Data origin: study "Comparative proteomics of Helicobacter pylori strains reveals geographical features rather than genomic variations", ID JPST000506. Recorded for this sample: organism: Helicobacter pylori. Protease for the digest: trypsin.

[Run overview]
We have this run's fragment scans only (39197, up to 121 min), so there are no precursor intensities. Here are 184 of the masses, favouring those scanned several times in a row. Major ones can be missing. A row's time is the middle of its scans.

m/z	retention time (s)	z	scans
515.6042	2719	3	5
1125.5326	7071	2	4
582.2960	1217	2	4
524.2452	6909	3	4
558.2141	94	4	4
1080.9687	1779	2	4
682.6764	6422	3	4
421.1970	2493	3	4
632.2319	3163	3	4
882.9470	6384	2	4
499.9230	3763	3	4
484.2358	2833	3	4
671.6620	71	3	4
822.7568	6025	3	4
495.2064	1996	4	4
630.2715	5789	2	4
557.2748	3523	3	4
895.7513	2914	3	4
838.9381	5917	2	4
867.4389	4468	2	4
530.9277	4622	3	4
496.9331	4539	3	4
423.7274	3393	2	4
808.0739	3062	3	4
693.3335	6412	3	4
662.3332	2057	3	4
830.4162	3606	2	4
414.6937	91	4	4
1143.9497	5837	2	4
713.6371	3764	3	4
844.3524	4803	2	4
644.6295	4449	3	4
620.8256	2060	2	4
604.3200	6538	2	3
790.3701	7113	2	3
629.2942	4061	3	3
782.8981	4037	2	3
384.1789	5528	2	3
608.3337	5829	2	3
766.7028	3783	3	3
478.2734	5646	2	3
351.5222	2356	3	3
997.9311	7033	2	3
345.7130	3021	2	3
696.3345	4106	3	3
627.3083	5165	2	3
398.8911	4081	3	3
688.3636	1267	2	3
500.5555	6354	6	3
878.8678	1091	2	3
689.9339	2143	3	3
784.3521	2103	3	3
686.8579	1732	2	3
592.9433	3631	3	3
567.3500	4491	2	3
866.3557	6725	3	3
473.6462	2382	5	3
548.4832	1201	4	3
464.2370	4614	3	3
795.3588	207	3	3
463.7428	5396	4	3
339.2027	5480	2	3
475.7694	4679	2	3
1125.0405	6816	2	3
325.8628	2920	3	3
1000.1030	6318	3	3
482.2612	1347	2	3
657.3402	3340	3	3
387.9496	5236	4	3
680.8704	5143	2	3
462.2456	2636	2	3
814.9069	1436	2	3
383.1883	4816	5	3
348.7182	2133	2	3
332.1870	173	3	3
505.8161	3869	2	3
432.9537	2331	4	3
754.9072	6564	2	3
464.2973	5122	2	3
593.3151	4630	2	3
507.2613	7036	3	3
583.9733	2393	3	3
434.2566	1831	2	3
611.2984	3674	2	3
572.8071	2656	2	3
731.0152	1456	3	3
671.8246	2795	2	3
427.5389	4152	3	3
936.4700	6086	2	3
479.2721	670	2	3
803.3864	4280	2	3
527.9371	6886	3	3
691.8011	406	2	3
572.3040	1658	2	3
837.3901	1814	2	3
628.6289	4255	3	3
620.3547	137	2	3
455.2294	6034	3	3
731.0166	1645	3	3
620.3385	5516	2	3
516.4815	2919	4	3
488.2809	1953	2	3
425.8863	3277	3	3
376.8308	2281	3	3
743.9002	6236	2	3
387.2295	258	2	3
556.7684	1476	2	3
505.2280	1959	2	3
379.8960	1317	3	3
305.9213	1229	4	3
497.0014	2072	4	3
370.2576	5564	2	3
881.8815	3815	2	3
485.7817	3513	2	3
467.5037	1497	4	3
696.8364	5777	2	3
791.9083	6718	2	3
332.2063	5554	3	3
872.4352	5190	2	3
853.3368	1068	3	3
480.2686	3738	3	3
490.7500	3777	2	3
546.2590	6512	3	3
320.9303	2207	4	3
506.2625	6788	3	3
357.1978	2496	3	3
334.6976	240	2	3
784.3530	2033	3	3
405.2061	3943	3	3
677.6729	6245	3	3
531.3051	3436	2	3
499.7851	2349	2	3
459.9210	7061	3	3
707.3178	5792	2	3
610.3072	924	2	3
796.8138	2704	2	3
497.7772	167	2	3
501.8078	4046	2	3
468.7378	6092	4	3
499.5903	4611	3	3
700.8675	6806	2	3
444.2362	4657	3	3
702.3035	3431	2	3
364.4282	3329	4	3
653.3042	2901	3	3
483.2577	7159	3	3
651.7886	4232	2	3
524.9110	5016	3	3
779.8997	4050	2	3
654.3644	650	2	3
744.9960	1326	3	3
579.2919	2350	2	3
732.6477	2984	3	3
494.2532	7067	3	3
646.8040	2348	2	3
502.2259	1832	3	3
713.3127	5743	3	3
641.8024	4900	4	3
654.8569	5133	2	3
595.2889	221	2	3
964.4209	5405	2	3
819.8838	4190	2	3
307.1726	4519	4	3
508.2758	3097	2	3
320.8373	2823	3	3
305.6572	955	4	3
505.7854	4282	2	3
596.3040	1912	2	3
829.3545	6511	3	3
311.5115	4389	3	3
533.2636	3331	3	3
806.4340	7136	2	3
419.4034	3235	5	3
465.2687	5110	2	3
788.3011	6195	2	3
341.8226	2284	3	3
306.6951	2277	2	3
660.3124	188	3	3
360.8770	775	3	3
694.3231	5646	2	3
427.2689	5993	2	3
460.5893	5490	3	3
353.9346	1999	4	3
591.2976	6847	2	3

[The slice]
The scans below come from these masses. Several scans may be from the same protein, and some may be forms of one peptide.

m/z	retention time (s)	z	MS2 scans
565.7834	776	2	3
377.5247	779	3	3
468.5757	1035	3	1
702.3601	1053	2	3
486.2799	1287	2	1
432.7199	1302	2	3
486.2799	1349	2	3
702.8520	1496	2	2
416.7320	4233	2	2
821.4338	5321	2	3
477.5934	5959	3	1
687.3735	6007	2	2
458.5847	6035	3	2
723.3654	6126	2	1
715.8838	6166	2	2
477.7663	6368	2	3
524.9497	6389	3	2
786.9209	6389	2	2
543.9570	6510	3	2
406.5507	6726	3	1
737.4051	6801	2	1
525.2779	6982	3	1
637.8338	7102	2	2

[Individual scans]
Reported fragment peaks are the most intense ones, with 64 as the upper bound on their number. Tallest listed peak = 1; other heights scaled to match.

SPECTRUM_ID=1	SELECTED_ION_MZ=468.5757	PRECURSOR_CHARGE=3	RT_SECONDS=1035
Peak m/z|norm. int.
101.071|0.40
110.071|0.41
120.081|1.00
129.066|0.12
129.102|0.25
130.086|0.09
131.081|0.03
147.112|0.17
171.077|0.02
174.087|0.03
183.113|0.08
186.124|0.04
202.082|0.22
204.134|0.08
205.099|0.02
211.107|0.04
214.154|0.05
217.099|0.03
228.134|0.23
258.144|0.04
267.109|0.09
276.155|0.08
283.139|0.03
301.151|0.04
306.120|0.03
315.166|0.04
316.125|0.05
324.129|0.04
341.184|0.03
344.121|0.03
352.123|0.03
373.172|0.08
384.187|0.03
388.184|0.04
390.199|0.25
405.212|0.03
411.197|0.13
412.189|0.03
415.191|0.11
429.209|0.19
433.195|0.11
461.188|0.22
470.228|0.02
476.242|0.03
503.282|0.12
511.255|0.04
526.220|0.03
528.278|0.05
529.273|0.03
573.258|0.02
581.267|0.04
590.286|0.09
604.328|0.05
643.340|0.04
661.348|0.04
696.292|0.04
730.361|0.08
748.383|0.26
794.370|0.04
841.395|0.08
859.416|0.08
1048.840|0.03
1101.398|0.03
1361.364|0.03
Matches: {"INSNVQSGTINEK": 0.99}
Source protein: Cag pathogenicity island protein (cagA, Q9RF16)
Fragment matches: 101.07 [immonium Q], 129.10 [y1-H2O], 130.09 [y1-NH3], 147.11 [y1], 211.11 [b2-NH3], 228.13 [b2], 258.14 [y2-H2O], 276.16 [y2], 283.14 [internal SNV-H2O], 301.15 [internal SNV], 315.17 [b3], 316.13 [internal NSN], 373.17 [y3-NH3], 390.20 [y3], 411.20 [b4-H2O], 415.19 [internal NSNV], 429.21 [b4], 503.28 [y4], 511.26 [b5-NH3], 528.28 [b5], 604.33 [y5], 643.34 [y6-H2O], 661.35 [y6], 748.38 [y7], 859.42 [y8-NH3]
Probably mixed in: HEGHFGFNASNGK, charge 3, m/z 467.88; its peaks: 204.13 [y2], 267.11 [b2], 324.13 [b3], 405.21 [y4], 461.19 [b4], 476.24 [y5], 590.29 [y6]

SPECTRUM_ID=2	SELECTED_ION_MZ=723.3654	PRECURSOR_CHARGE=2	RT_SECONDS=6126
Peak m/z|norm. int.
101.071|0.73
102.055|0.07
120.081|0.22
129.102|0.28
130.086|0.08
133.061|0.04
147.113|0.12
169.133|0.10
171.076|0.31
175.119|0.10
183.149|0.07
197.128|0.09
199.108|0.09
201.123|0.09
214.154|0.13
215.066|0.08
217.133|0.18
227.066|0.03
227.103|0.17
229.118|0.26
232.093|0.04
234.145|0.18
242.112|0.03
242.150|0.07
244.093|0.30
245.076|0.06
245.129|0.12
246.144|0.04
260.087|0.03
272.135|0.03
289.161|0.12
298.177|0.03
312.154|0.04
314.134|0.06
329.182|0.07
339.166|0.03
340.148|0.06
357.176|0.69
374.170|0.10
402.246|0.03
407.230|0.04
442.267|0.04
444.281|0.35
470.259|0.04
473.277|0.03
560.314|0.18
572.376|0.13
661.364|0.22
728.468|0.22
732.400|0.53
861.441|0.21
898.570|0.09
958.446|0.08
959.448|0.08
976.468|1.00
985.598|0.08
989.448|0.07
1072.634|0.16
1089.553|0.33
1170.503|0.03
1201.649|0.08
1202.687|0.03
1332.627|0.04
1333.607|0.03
Matches: {"IDQLDEATSAINR": 0.99}
Source protein: Cag pathogenicity island protein (cagA, Q9RF16) (or a close relative)
Fragment matches: 101.07 [immonium Q], 102.06 [immonium E], 175.12 [y1], 201.12 [a2], 214.15 [internal QL-CO], 227.07 [internal DE-H2O], 229.12 [b2], 242.15 [internal QL], 244.09 [internal DQ], 245.08 [internal DE], 272.14 [y2-NH3], 289.16 [y2], 329.18 [a3], 339.17 [b3-H2O], 340.15 [b3-NH3], 357.18 [b3], 402.25 [y3], 442.27 [a4], 470.26 [b4], 560.31 [y5], 661.36 [y6], 732.40 [y7], 861.44 [y8], 959.45 [y9-NH3], 976.47 [y9], 1089.55 [y10], 1332.63 [y12]

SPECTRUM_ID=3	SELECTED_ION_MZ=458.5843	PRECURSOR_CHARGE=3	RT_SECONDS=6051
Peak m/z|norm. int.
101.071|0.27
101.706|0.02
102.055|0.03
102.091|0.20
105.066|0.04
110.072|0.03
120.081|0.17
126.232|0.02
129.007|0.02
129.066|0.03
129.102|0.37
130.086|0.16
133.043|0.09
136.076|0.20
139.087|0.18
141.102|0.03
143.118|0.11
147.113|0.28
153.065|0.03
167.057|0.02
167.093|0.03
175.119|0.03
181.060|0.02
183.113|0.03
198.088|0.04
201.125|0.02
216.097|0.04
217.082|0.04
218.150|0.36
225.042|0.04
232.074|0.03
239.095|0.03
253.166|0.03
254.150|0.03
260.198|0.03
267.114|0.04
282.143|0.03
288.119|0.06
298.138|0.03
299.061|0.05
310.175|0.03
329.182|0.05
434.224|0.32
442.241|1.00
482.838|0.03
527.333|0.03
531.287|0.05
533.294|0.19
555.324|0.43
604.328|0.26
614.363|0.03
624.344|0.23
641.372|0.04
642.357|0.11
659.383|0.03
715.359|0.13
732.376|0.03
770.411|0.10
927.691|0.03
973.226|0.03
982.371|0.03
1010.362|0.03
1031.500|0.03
Matches: {"RIGDLSQAVSEAK": 0.99}
Source protein: Cag pathogenicity island protein (cagA, Q9RF16)
Fragment matches: 101.07 [immonium Q], 102.06 [immonium E], 129.10 [y1-H2O], 130.09 [y1-NH3], 147.11 [y1], 198.09 [internal SQ-H2O], 201.13 [y2-NH3], 216.10 [internal SQ], 217.08 [internal SE], 218.15 [y2], 253.17 [b2-NH3], 288.12 [internal SEA], 329.18 [y3-H2O], 434.22 [y4], 442.24 [b4], 527.33 [a5], 533.29 [y5], 555.32 [b5], 604.33 [y6], 614.36 [a6], 624.34 [b6-H2O], 642.36 [b6], 715.36 [y7-NH3], 770.41 [b7]

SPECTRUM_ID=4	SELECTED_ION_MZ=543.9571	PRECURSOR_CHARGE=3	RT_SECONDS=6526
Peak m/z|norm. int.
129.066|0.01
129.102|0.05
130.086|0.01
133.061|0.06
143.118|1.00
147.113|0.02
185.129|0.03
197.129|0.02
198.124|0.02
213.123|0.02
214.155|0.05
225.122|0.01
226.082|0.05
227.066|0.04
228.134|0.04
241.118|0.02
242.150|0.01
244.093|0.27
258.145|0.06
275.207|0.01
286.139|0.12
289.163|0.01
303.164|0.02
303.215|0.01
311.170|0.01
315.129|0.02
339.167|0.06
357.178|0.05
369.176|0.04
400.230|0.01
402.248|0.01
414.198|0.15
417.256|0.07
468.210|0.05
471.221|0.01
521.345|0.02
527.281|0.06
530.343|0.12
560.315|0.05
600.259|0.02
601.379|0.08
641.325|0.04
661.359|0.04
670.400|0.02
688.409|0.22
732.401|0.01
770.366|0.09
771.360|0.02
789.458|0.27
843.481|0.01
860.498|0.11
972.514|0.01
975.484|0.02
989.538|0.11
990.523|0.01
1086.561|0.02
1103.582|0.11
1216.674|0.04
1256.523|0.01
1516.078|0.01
Matches: {"[Carbamidomethyl]-IDQLNEATSAINRK": 0.70}
Source protein: Cag pathogenicity island protein (cagA, Q9RF16), if the peptide is right
Fragment matches: 129.10 [y1-H2O], 130.09 [y1-NH3], 143.12 [a1], 147.11 [y1], 185.13 [internal AI], 214.16 [internal QL-CO], 228.13 [internal LN], 242.15 [internal QL], 244.09 [internal DQ], 258.15 [a2], 286.14 [b2], 303.22 [y2], 315.13 [internal NEA], 357.18 [internal DQL], 400.23 [y3-NH3], 414.20 [b3], 417.26 [y3], 471.22 [internal DQLN], 527.28 [b4], 530.34 [y4], 601.38 [y5], 641.33 [b5], 670.40 [y6-H2O], 688.41 [y6], 770.37 [b6], 789.46 [y7], 860.50 [y8], 972.51 [y9-NH3], 989.54 [y9], 1086.56 [y10-NH3], 1103.58 [y10], 1216.67 [y11]

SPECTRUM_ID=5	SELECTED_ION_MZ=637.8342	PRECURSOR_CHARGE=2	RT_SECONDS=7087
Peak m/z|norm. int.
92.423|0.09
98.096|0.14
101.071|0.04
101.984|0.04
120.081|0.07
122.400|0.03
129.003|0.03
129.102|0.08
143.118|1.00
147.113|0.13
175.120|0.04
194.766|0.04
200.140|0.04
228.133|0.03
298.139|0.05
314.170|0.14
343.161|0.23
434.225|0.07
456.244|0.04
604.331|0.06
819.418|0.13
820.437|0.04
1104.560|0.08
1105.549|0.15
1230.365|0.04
Relative to scan 3, the neutral mass is about 99.08 Da lighter. Shared peaks include scan 3's y1, y4 and y6. Shifted by that mass: scan 3's b4 to 343.16 (b3 here), b5 to 456.24 (b4 here).
Matches: {"[Carbamidomethyl]-IGDLSQAVSEAK": 0.80, "IDNLSQAVSEAK": 0.05}
Source protein: Cag pathogenicity island protein (cagA, Q9RF16), if the peptide is right
Fragment matches (top candidate): 101.07 [immonium Q], 129.10 [y1-H2O], 143.12 [a1], 147.11 [y1], 200.14 [a2], 228.13 [b2], 343.16 [b3], 434.23 [y4], 456.24 [b4], 604.33 [y6], 819.42 [y8], 1104.56 [y11]

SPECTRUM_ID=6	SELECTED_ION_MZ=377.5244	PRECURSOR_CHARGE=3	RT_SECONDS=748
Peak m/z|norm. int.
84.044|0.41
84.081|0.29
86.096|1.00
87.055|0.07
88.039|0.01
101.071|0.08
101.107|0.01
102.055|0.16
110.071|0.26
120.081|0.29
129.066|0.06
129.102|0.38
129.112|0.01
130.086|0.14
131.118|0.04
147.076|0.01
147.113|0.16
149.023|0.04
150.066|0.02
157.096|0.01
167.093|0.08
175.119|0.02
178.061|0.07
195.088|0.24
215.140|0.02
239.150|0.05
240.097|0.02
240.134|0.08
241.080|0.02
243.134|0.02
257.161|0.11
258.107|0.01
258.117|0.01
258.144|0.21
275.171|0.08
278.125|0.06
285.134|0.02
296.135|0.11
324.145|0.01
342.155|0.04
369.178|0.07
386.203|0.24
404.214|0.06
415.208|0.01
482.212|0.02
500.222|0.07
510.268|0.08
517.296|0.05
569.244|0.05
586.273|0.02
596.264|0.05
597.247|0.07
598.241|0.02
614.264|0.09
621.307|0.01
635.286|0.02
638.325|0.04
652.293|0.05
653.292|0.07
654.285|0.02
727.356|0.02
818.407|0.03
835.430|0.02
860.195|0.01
Matches: {"TGHFGNLEQK": 0.99}
Source protein: Cag pathogenicity island protein (cagA, Q9RF16)
Fragment matches: 84.04 [immonium E-H2O], 84.08 [immonium K-NH3], 86.10 [immonium L/I], 87.06 [immonium N], 101.07 [immonium Q], 101.11 [immonium K], 102.06 [immonium E], 110.07 [immonium H], 120.08 [immonium F], 129.10 [y1-H2O], 130.09 [y1-NH3], 147.11 [y1], 167.09 [internal GH-CO], 195.09 [internal GH], 215.14 [internal LE-CO], 240.10 [internal EQ-H2O], 243.13 [internal LE], 257.16 [y2-H2O], 258.11 [internal EQ], 258.14 [y2-NH3], 275.17 [y2], 278.13 [b3-H2O], 285.13 [internal HF], 296.14 [b3], 342.16 [internal GHF], 386.20 [y3-H2O], 404.21 [y3], 482.21 [b5-H2O], 500.22 [b5], 517.30 [y4], 586.27 [a6], 597.25 [b6-NH3], 614.26 [b6], 727.36 [b7], 818.41 [y7-NH3], 835.43 [y7]

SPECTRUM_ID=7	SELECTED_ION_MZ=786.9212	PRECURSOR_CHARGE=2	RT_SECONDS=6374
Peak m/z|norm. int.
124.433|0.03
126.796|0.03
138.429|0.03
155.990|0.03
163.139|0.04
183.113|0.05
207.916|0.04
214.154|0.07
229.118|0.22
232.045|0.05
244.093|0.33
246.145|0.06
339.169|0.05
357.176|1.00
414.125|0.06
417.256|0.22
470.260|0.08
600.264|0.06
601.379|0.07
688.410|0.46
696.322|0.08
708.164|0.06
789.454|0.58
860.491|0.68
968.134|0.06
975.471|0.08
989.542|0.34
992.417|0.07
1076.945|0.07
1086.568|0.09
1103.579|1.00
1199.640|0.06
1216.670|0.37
Matches: {"IDQLNEATSAINRK": 0.95}
Source protein: Cag pathogenicity island protein (cagA, Q9RF16)
Fragment matches: 229.12 [b2], 244.09 [internal DQ], 339.17 [b3-H2O], 357.18 [b3], 417.26 [y3], 470.26 [b4], 601.38 [y5], 688.41 [y6], 696.32 [b6-NH3], 789.45 [y7], 860.49 [y8], 989.54 [y9], 1103.58 [y10], 1199.64 [y11-NH3], 1216.67 [y11]

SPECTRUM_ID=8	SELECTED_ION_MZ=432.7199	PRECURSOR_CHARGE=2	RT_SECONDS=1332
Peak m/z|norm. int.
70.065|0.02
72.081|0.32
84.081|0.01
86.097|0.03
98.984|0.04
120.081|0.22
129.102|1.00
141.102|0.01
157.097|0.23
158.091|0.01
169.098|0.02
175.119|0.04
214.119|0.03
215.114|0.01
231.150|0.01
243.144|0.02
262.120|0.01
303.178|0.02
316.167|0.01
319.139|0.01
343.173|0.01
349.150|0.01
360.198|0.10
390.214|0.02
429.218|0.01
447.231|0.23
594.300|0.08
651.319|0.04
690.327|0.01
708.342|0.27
Matches: {"GVGGFSGAGR": 0.99}
Source protein: Cag pathogenicity island protein (cagA, Q9RF16)
Fragment matches: 72.08 [immonium V], 120.08 [immonium F], 129.10 [a2], 157.10 [b2], 158.09 [y1-NH3], 175.12 [y1], 214.12 [b3], 215.11 [y2-NH3], 262.12 [internal GGF], 303.18 [y3], 343.17 [y4-NH3], 349.15 [internal GGFS], 360.20 [y4], 429.22 [y5-H2O], 447.23 [y5], 594.30 [y6], 651.32 [y7], 690.33 [b9], 708.34 [y8]

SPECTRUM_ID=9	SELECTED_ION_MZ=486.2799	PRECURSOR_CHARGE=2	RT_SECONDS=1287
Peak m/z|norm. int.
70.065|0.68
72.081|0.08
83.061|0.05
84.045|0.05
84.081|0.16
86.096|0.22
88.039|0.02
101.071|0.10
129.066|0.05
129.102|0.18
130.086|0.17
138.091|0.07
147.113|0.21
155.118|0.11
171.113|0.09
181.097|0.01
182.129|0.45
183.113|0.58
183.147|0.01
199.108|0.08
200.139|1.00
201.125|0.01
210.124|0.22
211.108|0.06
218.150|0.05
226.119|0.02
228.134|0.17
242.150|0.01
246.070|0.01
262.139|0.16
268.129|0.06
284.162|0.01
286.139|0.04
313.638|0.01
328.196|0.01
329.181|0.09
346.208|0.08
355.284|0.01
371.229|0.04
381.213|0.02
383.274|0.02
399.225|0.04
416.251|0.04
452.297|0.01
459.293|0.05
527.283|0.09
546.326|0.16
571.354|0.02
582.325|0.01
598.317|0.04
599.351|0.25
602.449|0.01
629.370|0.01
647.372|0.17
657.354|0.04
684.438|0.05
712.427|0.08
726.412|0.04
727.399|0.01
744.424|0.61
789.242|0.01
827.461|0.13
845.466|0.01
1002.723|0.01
Matches: {"QVPTSLQAK": 0.99}
Source protein: Cag pathogenicity island protein (cagA, Q9RF16)
Fragment matches: 70.07 [immonium P], 72.08 [immonium V], 84.05 [immonium Q-NH3], 84.08 [immonium K-NH3], 86.10 [immonium L/I], 101.07 [a1], 129.10 [y1-H2O], 130.09 [y1-NH3], 147.11 [y1], 171.11 [internal PT-CO], 181.10 [internal PT-H2O], 199.11 [internal PT], 200.14 [a2], 201.13 [y2-NH3], 210.12 [b2-H2O], 211.11 [b2-NH3], 218.15 [y2], 228.13 [b2], 242.15 [internal LQ], 268.13 [internal PTS-H2O], 286.14 [internal PTS], 328.20 [y3-H2O], 329.18 [y3-NH3], 346.21 [y3], 399.23 [internal PTSL], 459.29 [y4], 527.28 [internal PTSLQ], 546.33 [y5], 598.32 [internal PTSLQA], 647.37 [y6], 726.41 [y7-H2O], 727.40 [y7-NH3], 744.42 [y7]

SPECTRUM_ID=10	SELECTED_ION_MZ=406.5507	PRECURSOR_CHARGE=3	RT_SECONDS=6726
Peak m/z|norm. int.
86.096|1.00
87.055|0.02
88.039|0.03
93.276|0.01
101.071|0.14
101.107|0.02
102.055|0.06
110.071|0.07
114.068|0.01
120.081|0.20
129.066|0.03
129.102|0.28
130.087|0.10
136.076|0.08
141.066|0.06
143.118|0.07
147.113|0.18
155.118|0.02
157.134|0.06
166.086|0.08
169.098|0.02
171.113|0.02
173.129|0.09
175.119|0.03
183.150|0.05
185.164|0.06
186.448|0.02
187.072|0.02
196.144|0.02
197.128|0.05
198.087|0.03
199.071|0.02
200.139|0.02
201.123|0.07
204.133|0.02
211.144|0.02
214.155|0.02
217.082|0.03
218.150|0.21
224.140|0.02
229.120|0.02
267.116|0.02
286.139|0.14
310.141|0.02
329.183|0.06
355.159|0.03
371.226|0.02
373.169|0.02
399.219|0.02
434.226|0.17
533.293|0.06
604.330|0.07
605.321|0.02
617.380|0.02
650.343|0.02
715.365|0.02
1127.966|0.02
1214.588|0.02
Against scan 3, this peptide measures about 156.10 Da lighter. The peaks in common include that scan's y1, y2, y4, y5 and y6. Moved by the same mass: that scan's b4 to 286.14 (b3 here), b5 to 399.22 (b4 here).
Matches: {"IGDLSQAVSEAK": 0.99}
Source protein: Cag pathogenicity island protein (cagA, Q9RF16)
Fragment matches: 86.10 [immonium L/I], 88.04 [immonium D], 101.07 [immonium Q], 101.11 [immonium K], 102.06 [immonium E], 129.10 [y1-H2O], 130.09 [y1-NH3], 143.12 [a2], 147.11 [y1], 171.11 [b2], 199.07 [internal SE-H2O], 200.14 [y2-H2O], 201.12 [y2-NH3], 217.08 [internal SE], 218.15 [y2], 229.12 [internal DL], 286.14 [b3], 329.18 [y3-H2O], 371.23 [a4], 373.17 [internal GDLS], 399.22 [b4], 434.23 [y4], 533.29 [y5], 604.33 [y6], 715.37 [y7-NH3]

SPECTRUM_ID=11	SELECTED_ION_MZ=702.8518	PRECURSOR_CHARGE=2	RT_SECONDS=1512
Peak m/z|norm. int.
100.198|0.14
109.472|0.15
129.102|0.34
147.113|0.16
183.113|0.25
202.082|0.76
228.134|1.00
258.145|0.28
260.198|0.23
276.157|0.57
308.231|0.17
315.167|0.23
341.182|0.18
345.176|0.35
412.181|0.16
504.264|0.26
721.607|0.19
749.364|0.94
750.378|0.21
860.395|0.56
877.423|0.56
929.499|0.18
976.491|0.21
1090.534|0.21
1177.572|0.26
Relative to scan 1, the neutral mass is about 0.98 Da heavier. The peaks in common include that scan's b2, b3, y1 and y2. Shifted by that mass: scan 1's y4 to 504.26, y7 to 749.36.
Matches: {"INSNVQSGTIN[Deamidated]EK": 0.99}
Source protein: Cag pathogenicity island protein (cagA, Q9RF16)
Fragment matches: 129.10 [y1-H2O], 147.11 [y1], 202.08 [internal NS], 228.13 [b2], 258.15 [y2-H2O], 276.16 [y2], 315.17 [b3], 412.18 [b4-NH3], 504.26 [y4], 749.36 [y7], 860.40 [y8-NH3], 877.42 [y8], 976.49 [y9], 1090.53 [y10], 1177.57 [y11]

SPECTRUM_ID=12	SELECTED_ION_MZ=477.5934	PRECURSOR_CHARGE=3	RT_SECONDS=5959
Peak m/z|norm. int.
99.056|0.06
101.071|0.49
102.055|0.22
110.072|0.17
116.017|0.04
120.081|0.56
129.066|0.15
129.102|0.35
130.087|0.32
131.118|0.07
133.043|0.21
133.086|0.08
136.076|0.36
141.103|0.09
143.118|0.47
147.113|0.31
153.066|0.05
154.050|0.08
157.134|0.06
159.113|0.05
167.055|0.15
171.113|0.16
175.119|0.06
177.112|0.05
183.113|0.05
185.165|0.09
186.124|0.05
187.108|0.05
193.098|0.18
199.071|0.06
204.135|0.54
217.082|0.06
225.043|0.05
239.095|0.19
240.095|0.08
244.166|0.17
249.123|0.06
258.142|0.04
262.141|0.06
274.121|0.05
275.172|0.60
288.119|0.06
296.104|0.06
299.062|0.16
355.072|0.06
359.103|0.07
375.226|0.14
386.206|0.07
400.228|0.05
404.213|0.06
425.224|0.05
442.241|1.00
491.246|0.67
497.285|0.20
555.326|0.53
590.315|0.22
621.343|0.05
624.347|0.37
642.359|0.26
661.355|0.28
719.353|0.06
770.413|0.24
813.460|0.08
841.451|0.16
Matches: {"RIGDLSQAVSEAK[Carbamidomethyl]": 0.45, "RIGDLSQAVSE[Carbamidomethyl]AK": 0.05}
Source protein: Cag pathogenicity island protein (cagA, Q9RF16), if the peptide is right
Fragment matches (top candidate): 101.07 [immonium Q], 102.06 [immonium E], 143.12 [internal IG-CO], 171.11 [internal IG], 186.12 [y1-H2O], 187.11 [y1-NH3], 199.07 [internal SE-H2O], 204.14 [y1], 217.08 [internal SE], 258.14 [y2-NH3], 275.17 [y2], 288.12 [internal SEA], 386.21 [y3-H2O], 404.21 [y3], 442.24 [b4], 491.25 [y4], 555.33 [b5], 590.32 [y5], 624.35 [b6-H2O], 642.36 [b6], 661.36 [y6], 770.41 [b7], 813.46 [a8], 841.45 [b8]

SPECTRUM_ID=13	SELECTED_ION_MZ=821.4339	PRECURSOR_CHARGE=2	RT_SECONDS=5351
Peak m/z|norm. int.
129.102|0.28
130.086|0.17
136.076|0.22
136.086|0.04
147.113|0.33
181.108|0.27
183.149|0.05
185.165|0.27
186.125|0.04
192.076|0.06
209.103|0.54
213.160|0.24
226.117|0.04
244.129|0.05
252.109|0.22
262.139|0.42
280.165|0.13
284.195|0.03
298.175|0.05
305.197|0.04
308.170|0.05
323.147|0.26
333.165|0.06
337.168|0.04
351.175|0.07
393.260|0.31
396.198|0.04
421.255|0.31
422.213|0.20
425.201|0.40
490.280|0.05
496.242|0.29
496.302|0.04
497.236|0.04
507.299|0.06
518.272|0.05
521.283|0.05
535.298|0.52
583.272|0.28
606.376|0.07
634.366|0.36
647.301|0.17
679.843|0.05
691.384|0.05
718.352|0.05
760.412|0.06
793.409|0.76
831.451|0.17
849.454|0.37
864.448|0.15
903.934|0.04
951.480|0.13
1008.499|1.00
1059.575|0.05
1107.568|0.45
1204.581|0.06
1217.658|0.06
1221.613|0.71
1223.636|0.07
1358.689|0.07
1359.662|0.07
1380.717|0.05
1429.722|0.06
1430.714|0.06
Matches: {"IVAHNVGSAPLSAYDK": 0.99}
Source protein: Cag pathogenicity island protein (cagA, Q9RF16)
Fragment matches: 129.10 [y1-H2O], 130.09 [y1-NH3], 136.08 [immonium Y], 147.11 [y1], 181.11 [internal AH-CO], 185.17 [a2], 209.10 [internal AH], 213.16 [b2], 244.13 [y2-H2O], 252.11 [internal HN], 262.14 [y2], 280.17 [internal PLS-H2O], 284.20 [b3], 298.18 [internal PLS], 308.17 [internal VAH], 323.15 [internal AHN], 351.18 [internal HNV], 393.26 [a4], 421.26 [b4], 422.21 [internal VAHN], 425.20 [y3], 496.24 [y4], 518.27 [b5-NH3], 535.30 [b5], 583.27 [y5], 634.37 [b6], 647.30 [internal PLSAYD], 679.84 [y13(2+)], 691.38 [b7], 760.41 [b8-H2O], 793.41 [y7], 831.45 [b9-H2O], 849.45 [b9], 864.45 [y8], 951.48 [y9], 1008.50 [y10], 1059.58 [b11], 1107.57 [y11], 1204.58 [y12-NH3], 1217.66 [b13], 1221.61 [y12], 1358.69 [y13], 1380.72 [b14], 1429.72 [y14], 1430.71 [y14 iso1]

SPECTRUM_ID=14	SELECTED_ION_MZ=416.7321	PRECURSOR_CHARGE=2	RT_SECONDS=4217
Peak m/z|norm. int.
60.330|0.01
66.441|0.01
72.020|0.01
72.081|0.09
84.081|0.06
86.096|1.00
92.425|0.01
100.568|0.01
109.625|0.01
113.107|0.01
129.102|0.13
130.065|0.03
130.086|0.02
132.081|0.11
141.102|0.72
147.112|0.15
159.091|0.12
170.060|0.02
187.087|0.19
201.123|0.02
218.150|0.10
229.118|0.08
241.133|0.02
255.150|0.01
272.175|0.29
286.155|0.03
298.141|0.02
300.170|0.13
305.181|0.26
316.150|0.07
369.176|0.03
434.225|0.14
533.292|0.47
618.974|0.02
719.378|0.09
Matches: {"LWVESAK": 0.99}
Source protein: Cag pathogenicity island protein (cagA, Q9RF16)
Fragment matches: 72.08 [immonium V], 84.08 [immonium K-NH3], 86.10 [immonium L/I], 129.10 [y1-H2O], 130.09 [y1-NH3], 147.11 [y1], 159.09 [immonium W], 201.12 [y2-NH3], 218.15 [y2], 229.12 [internal VE], 272.18 [a2], 286.16 [internal WV], 298.14 [internal VES-H2O], 300.17 [b2], 305.18 [y3], 316.15 [internal VES], 434.23 [y4], 533.29 [y5], 719.38 [y6]

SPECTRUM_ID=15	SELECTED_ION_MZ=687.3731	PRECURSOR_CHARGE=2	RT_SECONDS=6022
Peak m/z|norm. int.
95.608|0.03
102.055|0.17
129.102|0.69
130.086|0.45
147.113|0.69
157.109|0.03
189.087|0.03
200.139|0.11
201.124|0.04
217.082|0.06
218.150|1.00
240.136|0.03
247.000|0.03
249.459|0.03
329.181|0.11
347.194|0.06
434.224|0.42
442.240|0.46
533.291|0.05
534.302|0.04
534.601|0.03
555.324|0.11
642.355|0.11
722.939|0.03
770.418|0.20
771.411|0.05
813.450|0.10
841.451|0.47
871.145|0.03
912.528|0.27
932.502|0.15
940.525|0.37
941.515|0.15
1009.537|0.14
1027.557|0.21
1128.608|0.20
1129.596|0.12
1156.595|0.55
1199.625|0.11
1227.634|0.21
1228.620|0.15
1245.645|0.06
The same neutral mass as scan 3, in a different charge state and at about the same time. Shared peaks include scan 3's b4, b5, b6, b7, y1, y2, y4 and y5.
Matches: {"RIGDLSQAVSEAK": 0.99}
Source protein: Cag pathogenicity island protein (cagA, Q9RF16)
Fragment matches: 102.06 [immonium E], 129.10 [y1-H2O], 130.09 [y1-NH3], 147.11 [y1], 189.09 [internal SE-CO], 200.14 [y2-H2O], 201.12 [y2-NH3], 217.08 [internal SE], 218.15 [y2], 329.18 [y3-H2O], 347.19 [y3], 434.22 [y4], 442.24 [b4], 533.29 [y5], 555.32 [b5], 642.36 [b6], 770.42 [b7], 841.45 [b8], 912.53 [a9], 932.50 [y9], 940.53 [b9], 1009.54 [b10-H2O], 1027.56 [b10], 1156.60 [b11], 1199.63 [y12-H2O], 1227.63 [b12]

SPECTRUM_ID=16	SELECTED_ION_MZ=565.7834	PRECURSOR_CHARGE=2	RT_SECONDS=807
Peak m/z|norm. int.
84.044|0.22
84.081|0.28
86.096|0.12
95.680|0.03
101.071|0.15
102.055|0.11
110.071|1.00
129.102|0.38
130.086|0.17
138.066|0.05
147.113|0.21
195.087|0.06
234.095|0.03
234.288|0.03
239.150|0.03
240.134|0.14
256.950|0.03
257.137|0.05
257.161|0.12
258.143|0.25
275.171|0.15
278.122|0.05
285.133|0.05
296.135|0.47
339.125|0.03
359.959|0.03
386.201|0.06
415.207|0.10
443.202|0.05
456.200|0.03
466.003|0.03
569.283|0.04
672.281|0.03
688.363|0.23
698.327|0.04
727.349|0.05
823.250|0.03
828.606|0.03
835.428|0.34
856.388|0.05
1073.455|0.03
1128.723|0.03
Same neutral mass as scan 6, in a different charge state. The peaks in common include scan 6's b3, b7, y1, y2 and y7.
Matches: {"TGHFGNLEQK": 0.99}
Source protein: Cag pathogenicity island protein (cagA, Q9RF16)
Fragment matches: 84.04 [immonium E-H2O], 84.08 [immonium K-NH3], 86.10 [immonium L/I], 101.07 [immonium Q], 102.06 [immonium E], 110.07 [immonium H], 129.10 [y1-H2O], 130.09 [y1-NH3], 147.11 [y1], 195.09 [internal GH], 257.14 [internal HF-CO], 257.16 [y2-H2O], 258.14 [y2-NH3], 275.17 [y2], 278.12 [b3-H2O], 285.13 [internal HF], 296.14 [b3], 386.20 [y3-H2O], 415.21 [a4], 443.20 [b4], 456.20 [internal HFGN], 688.36 [y6], 727.35 [b7], 835.43 [y7], 856.39 [b8]

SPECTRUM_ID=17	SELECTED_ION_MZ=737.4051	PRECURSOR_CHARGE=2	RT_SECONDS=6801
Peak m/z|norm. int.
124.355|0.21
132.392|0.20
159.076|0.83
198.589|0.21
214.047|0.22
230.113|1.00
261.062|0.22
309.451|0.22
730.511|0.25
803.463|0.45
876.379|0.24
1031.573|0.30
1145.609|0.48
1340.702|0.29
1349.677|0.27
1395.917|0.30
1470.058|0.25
Matches: {"SAAVNDLSK[Carbamidomethyl]VGLSR": 0.35}
Source protein: Cag pathogenicity island protein (cagA, Q9RF16), if the peptide is right
Fragment matches: 159.08 [b2], 230.11 [b3], 803.46 [y7], 1031.57 [y9], 1145.61 [y10]

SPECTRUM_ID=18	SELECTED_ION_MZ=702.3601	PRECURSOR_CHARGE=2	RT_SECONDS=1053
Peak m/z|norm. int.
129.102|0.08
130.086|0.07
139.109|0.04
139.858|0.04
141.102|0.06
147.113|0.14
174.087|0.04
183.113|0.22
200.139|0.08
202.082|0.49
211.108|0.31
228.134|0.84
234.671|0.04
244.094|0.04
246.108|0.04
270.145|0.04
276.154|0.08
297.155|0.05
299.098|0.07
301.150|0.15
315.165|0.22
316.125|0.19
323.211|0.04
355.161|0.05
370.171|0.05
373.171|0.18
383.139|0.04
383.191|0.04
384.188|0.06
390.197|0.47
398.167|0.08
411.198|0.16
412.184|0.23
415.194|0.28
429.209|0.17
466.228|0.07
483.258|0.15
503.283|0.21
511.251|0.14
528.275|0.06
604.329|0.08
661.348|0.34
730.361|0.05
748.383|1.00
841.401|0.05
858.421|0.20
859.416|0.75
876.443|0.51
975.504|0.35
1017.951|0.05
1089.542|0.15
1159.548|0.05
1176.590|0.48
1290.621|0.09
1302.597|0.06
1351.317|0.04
Same neutral mass as scan 1, in a different charge state and at about the same time. Shared peaks include scan 1's b5, y1, y2, y3, y4, y5, y6 and y7.
Matches: {"INSNVQSGTINEK": 0.99}
Source protein: Cag pathogenicity island protein (cagA, Q9RF16)
Fragment matches: 129.10 [y1-H2O], 130.09 [y1-NH3], 147.11 [y1], 174.09 [internal NS-CO], 200.14 [a2], 202.08 [internal NS], 211.11 [b2-NH3], 228.13 [b2], 244.09 [internal NE], 246.11 [internal SGT], 276.15 [y2], 297.16 [b3-H2O], 301.15 [internal SNV], 315.17 [b3], 316.13 [internal NSN], 373.17 [y3-NH3], 390.20 [y3], 411.20 [b4-H2O], 412.18 [b4-NH3], 415.19 [internal NSNV], 429.21 [b4], 503.28 [y4], 511.25 [b5-NH3], 528.28 [b5], 604.33 [y5], 661.35 [y6], 730.36 [y7-H2O], 748.38 [y7], 858.42 [y8-H2O], 859.42 [y8-NH3], 876.44 [y8], 975.50 [y9], 1089.54 [y10], 1159.55 [y11-NH3], 1176.59 [y11], 1290.62 [y12]

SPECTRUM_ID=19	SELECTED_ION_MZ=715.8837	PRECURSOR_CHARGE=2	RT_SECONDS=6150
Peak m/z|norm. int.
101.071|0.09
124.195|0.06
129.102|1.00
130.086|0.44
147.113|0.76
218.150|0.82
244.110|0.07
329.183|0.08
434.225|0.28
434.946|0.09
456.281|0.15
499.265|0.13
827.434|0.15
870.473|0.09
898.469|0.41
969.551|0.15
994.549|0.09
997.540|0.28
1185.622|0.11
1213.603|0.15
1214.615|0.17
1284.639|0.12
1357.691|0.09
Matches: {"RISDLNQAVSEAK": 0.65, "[Carbamidomethyl]-RIGDLSQAVSEAK": 0.15}
Fragment matches (top candidate): 101.07 [immonium Q], 129.10 [y1-H2O], 130.09 [y1-NH3], 147.11 [y1], 218.15 [y2], 329.18 [y3-H2O], 434.23 [y4], 827.43 [b7], 870.47 [a8], 898.47 [b8], 969.55 [a9], 997.54 [b9], 1185.62 [a11], 1213.60 [b11], 1214.62 [b11 iso1], 1284.64 [b12]

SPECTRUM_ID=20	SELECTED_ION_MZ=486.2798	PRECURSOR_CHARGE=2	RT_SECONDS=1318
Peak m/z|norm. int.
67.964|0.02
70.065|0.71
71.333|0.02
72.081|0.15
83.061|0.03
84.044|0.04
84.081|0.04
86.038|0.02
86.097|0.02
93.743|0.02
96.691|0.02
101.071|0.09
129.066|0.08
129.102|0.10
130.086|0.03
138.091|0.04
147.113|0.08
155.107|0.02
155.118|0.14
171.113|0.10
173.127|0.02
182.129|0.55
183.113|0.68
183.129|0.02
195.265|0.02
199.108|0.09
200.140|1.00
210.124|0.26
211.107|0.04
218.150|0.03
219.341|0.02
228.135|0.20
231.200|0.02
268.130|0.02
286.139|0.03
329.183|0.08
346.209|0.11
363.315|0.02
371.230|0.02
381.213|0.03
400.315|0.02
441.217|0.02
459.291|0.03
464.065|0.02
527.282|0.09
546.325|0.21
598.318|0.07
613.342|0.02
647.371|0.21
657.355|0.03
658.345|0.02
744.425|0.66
The same precursor as scan 9. The peaks in common include that scan's b2, y1, y2, y3, y4, y5, y6 and y7.
Matches: {"QVPTSLQAK": 0.99}
Source protein: Cag pathogenicity island protein (cagA, Q9RF16)
Fragment matches: 70.07 [immonium P], 72.08 [immonium V], 84.04 [immonium Q-NH3], 84.08 [immonium K-NH3], 86.10 [immonium L/I], 101.07 [a1], 129.10 [y1-H2O], 130.09 [y1-NH3], 147.11 [y1], 171.11 [internal PT-CO], 199.11 [internal PT], 200.14 [a2], 210.12 [b2-H2O], 211.11 [b2-NH3], 218.15 [y2], 228.14 [b2], 268.13 [internal PTS-H2O], 286.14 [internal PTS], 329.18 [y3-NH3], 346.21 [y3], 459.29 [y4], 527.28 [internal PTSLQ], 546.33 [y5], 598.32 [internal PTSLQA], 647.37 [y6], 744.43 [y7]

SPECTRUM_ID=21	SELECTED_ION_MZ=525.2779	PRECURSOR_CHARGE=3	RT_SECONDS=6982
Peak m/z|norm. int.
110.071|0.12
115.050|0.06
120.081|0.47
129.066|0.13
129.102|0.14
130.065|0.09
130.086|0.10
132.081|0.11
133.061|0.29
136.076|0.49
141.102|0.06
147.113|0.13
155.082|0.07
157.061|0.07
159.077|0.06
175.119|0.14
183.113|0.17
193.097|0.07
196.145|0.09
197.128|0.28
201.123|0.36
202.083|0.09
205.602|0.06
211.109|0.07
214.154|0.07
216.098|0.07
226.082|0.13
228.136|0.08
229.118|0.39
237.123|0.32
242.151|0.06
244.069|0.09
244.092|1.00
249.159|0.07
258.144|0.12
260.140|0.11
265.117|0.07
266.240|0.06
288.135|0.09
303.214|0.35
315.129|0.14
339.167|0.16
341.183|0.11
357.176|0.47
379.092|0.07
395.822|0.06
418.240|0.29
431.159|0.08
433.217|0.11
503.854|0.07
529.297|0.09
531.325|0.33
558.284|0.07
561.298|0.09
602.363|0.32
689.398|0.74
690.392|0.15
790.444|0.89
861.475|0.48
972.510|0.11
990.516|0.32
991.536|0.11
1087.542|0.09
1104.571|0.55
Matches: {"IDQLNEATSAIDRK": 0.99}
Source protein: Cag pathogenicity island protein (cagA, Q9RF16) (or a close relative)
Fragment matches: 129.10 [y1-H2O], 130.09 [y1-NH3], 147.11 [y1], 159.08 [internal SA], 201.12 [a2], 211.11 [b2-H2O], 214.15 [internal QL-CO], 216.10 [internal DQ-CO], 228.14 [internal LN], 229.12 [b2], 242.15 [internal QL], 244.09 [internal DQ], 303.21 [y2], 315.13 [internal NEA], 339.17 [b3-H2O], 357.18 [b3], 418.24 [y3], 531.33 [y4], 602.36 [y5], 689.40 [y6], 790.44 [y7], 861.48 [y8], 972.51 [y9-H2O], 990.52 [y9], 1087.54 [y10-NH3], 1104.57 [y10]

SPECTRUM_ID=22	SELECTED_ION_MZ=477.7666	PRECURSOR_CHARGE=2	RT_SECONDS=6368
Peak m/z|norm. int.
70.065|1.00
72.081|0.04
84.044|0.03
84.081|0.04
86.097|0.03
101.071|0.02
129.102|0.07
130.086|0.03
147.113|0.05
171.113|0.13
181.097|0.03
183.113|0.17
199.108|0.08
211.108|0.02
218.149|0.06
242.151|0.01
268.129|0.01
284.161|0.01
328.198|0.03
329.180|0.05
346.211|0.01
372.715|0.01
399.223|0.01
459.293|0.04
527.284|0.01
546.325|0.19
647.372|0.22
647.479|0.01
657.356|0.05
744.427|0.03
Compared with scan 20, the neutral mass is about 17.03 Da lighter. Recurring here: scan 20's y1, y2, y3, y4, y5, y6 and y7. Moved by the same mass: scan 20's b2 to 211.11.
Matches: {"[Gln->pyro-Glu]-QVPTSLQAK": 0.99}
Source protein: Cag pathogenicity island protein (cagA, Q9RF16)
Fragment matches: 70.07 [immonium P], 72.08 [immonium V], 84.04 [a1], 84.08 [immonium K-NH3], 86.10 [immonium L/I], 101.07 [immonium Q], 129.10 [y1-H2O], 130.09 [y1-NH3], 147.11 [y1], 171.11 [internal PT-CO], 181.10 [internal PT-H2O], 183.11 [a2], 199.11 [internal PT], 211.11 [b2], 218.15 [y2], 242.15 [internal LQ], 328.20 [y3-H2O], 329.18 [y3-NH3], 346.21 [y3], 372.72 [y7(2+)], 399.22 [internal PTSL], 459.29 [y4], 527.28 [internal PTSLQ], 546.33 [y5], 647.37 [y6], 744.43 [y7]

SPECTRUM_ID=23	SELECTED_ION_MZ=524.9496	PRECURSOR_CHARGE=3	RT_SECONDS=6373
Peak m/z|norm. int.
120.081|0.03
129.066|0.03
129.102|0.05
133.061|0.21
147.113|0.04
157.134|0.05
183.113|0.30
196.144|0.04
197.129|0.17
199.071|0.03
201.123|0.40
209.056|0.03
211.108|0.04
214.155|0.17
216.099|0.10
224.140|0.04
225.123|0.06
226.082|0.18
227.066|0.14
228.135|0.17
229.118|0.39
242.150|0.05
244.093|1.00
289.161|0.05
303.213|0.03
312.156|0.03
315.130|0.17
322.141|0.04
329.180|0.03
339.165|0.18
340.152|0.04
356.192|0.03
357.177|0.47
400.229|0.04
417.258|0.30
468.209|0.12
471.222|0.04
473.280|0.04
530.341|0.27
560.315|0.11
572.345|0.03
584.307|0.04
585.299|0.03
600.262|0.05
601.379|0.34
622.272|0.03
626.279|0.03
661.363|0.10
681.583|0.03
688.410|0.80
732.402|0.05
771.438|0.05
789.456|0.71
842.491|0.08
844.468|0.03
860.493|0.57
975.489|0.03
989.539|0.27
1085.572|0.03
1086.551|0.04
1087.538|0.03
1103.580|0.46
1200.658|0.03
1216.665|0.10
The same neutral mass as scan 7, at another charge and at about the same time. The peaks in common include that scan's y3, y5, y6, y7, y8, y9, y10 and y11.
Matches: {"IDQLNEATSAINRK": 0.99}
Source protein: Cag pathogenicity island protein (cagA, Q9RF16)
Fragment matches: 129.10 [y1-H2O], 147.11 [y1], 201.12 [a2], 211.11 [b2-H2O], 214.16 [internal QL-CO], 216.10 [internal DQ-CO], 228.14 [internal LN], 229.12 [b2], 242.15 [internal QL], 244.09 [internal DQ], 303.21 [y2], 315.13 [internal NEA], 329.18 [a3], 339.17 [b3-H2O], 340.15 [b3-NH3], 356.19 [internal QLN], 357.18 [b3], 400.23 [y3-NH3], 417.26 [y3], 471.22 [internal DQLN], 530.34 [y4], 584.31 [b5], 601.38 [y5], 688.41 [y6], 789.46 [y7], 842.49 [y8-H2O], 860.49 [y8], 989.54 [y9], 1085.57 [y10-H2O], 1086.55 [y10-NH3], 1103.58 [y10], 1216.67 [y11]

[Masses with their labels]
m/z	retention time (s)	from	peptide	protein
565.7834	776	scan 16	TGHFGNLEQK	cagA
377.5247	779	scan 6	TGHFGNLEQK	cagA
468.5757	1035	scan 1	INSNVQSGTINEK	cagA
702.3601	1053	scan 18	INSNVQSGTINEK	cagA
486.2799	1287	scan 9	QVPTSLQAK	cagA
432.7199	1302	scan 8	GVGGFSGAGR	cagA
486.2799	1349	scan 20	QVPTSLQAK	cagA
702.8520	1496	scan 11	INSNVQSGTIN[Deamidated]EK	cagA
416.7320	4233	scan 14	LWVESAK	cagA
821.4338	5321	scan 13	IVAHNVGSAPLSAYDK	cagA
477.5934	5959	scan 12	RIGDLSQAVSEAK[Carbamidomethyl] (only a guess)	cagA, if the peptide is right
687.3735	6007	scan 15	RIGDLSQAVSEAK	cagA
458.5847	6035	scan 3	RIGDLSQAVSEAK	cagA
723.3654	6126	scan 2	IDQLDEATSAINR	cagA (or a close relative)
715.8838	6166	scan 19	RISDLNQAVSEAK (uncertain)	-
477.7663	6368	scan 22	[Gln->pyro-Glu]-QVPTSLQAK	cagA
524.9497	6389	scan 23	IDQLNEATSAINRK	cagA
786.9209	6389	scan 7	IDQLNEATSAINRK	cagA
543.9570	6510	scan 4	[Carbamidomethyl]-IDQLNEATSAINRK (uncertain)	cagA, if the peptide is right
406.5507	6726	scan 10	IGDLSQAVSEAK	cagA
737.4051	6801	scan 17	SAAVNDLSK[Carbamidomethyl]VGLSR (only a guess)	cagA, if the peptide is right
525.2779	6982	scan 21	IDQLNEATSAIDRK	cagA (or a close relative)
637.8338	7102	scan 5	[Carbamidomethyl]-IGDLSQAVSEAK (uncertain)	cagA, if the peptide is right

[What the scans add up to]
- Scans 1, 2, 3, 6, 7, 8, 9, 10, 11, 13, 14, 15, 16, 18, 20, 21, 22 and 23: 11 peptides of Cag pathogenicity island protein (cagA, Q9RF16). These scans cover residues 913-926, 939-948, 994-1016, 1031-1046, 1058-1070 and 1090-1105 of its 1173 residues. 2 of the peptides could also come from a close relative. Scans 4, 5, 12 and 17 may belong here too.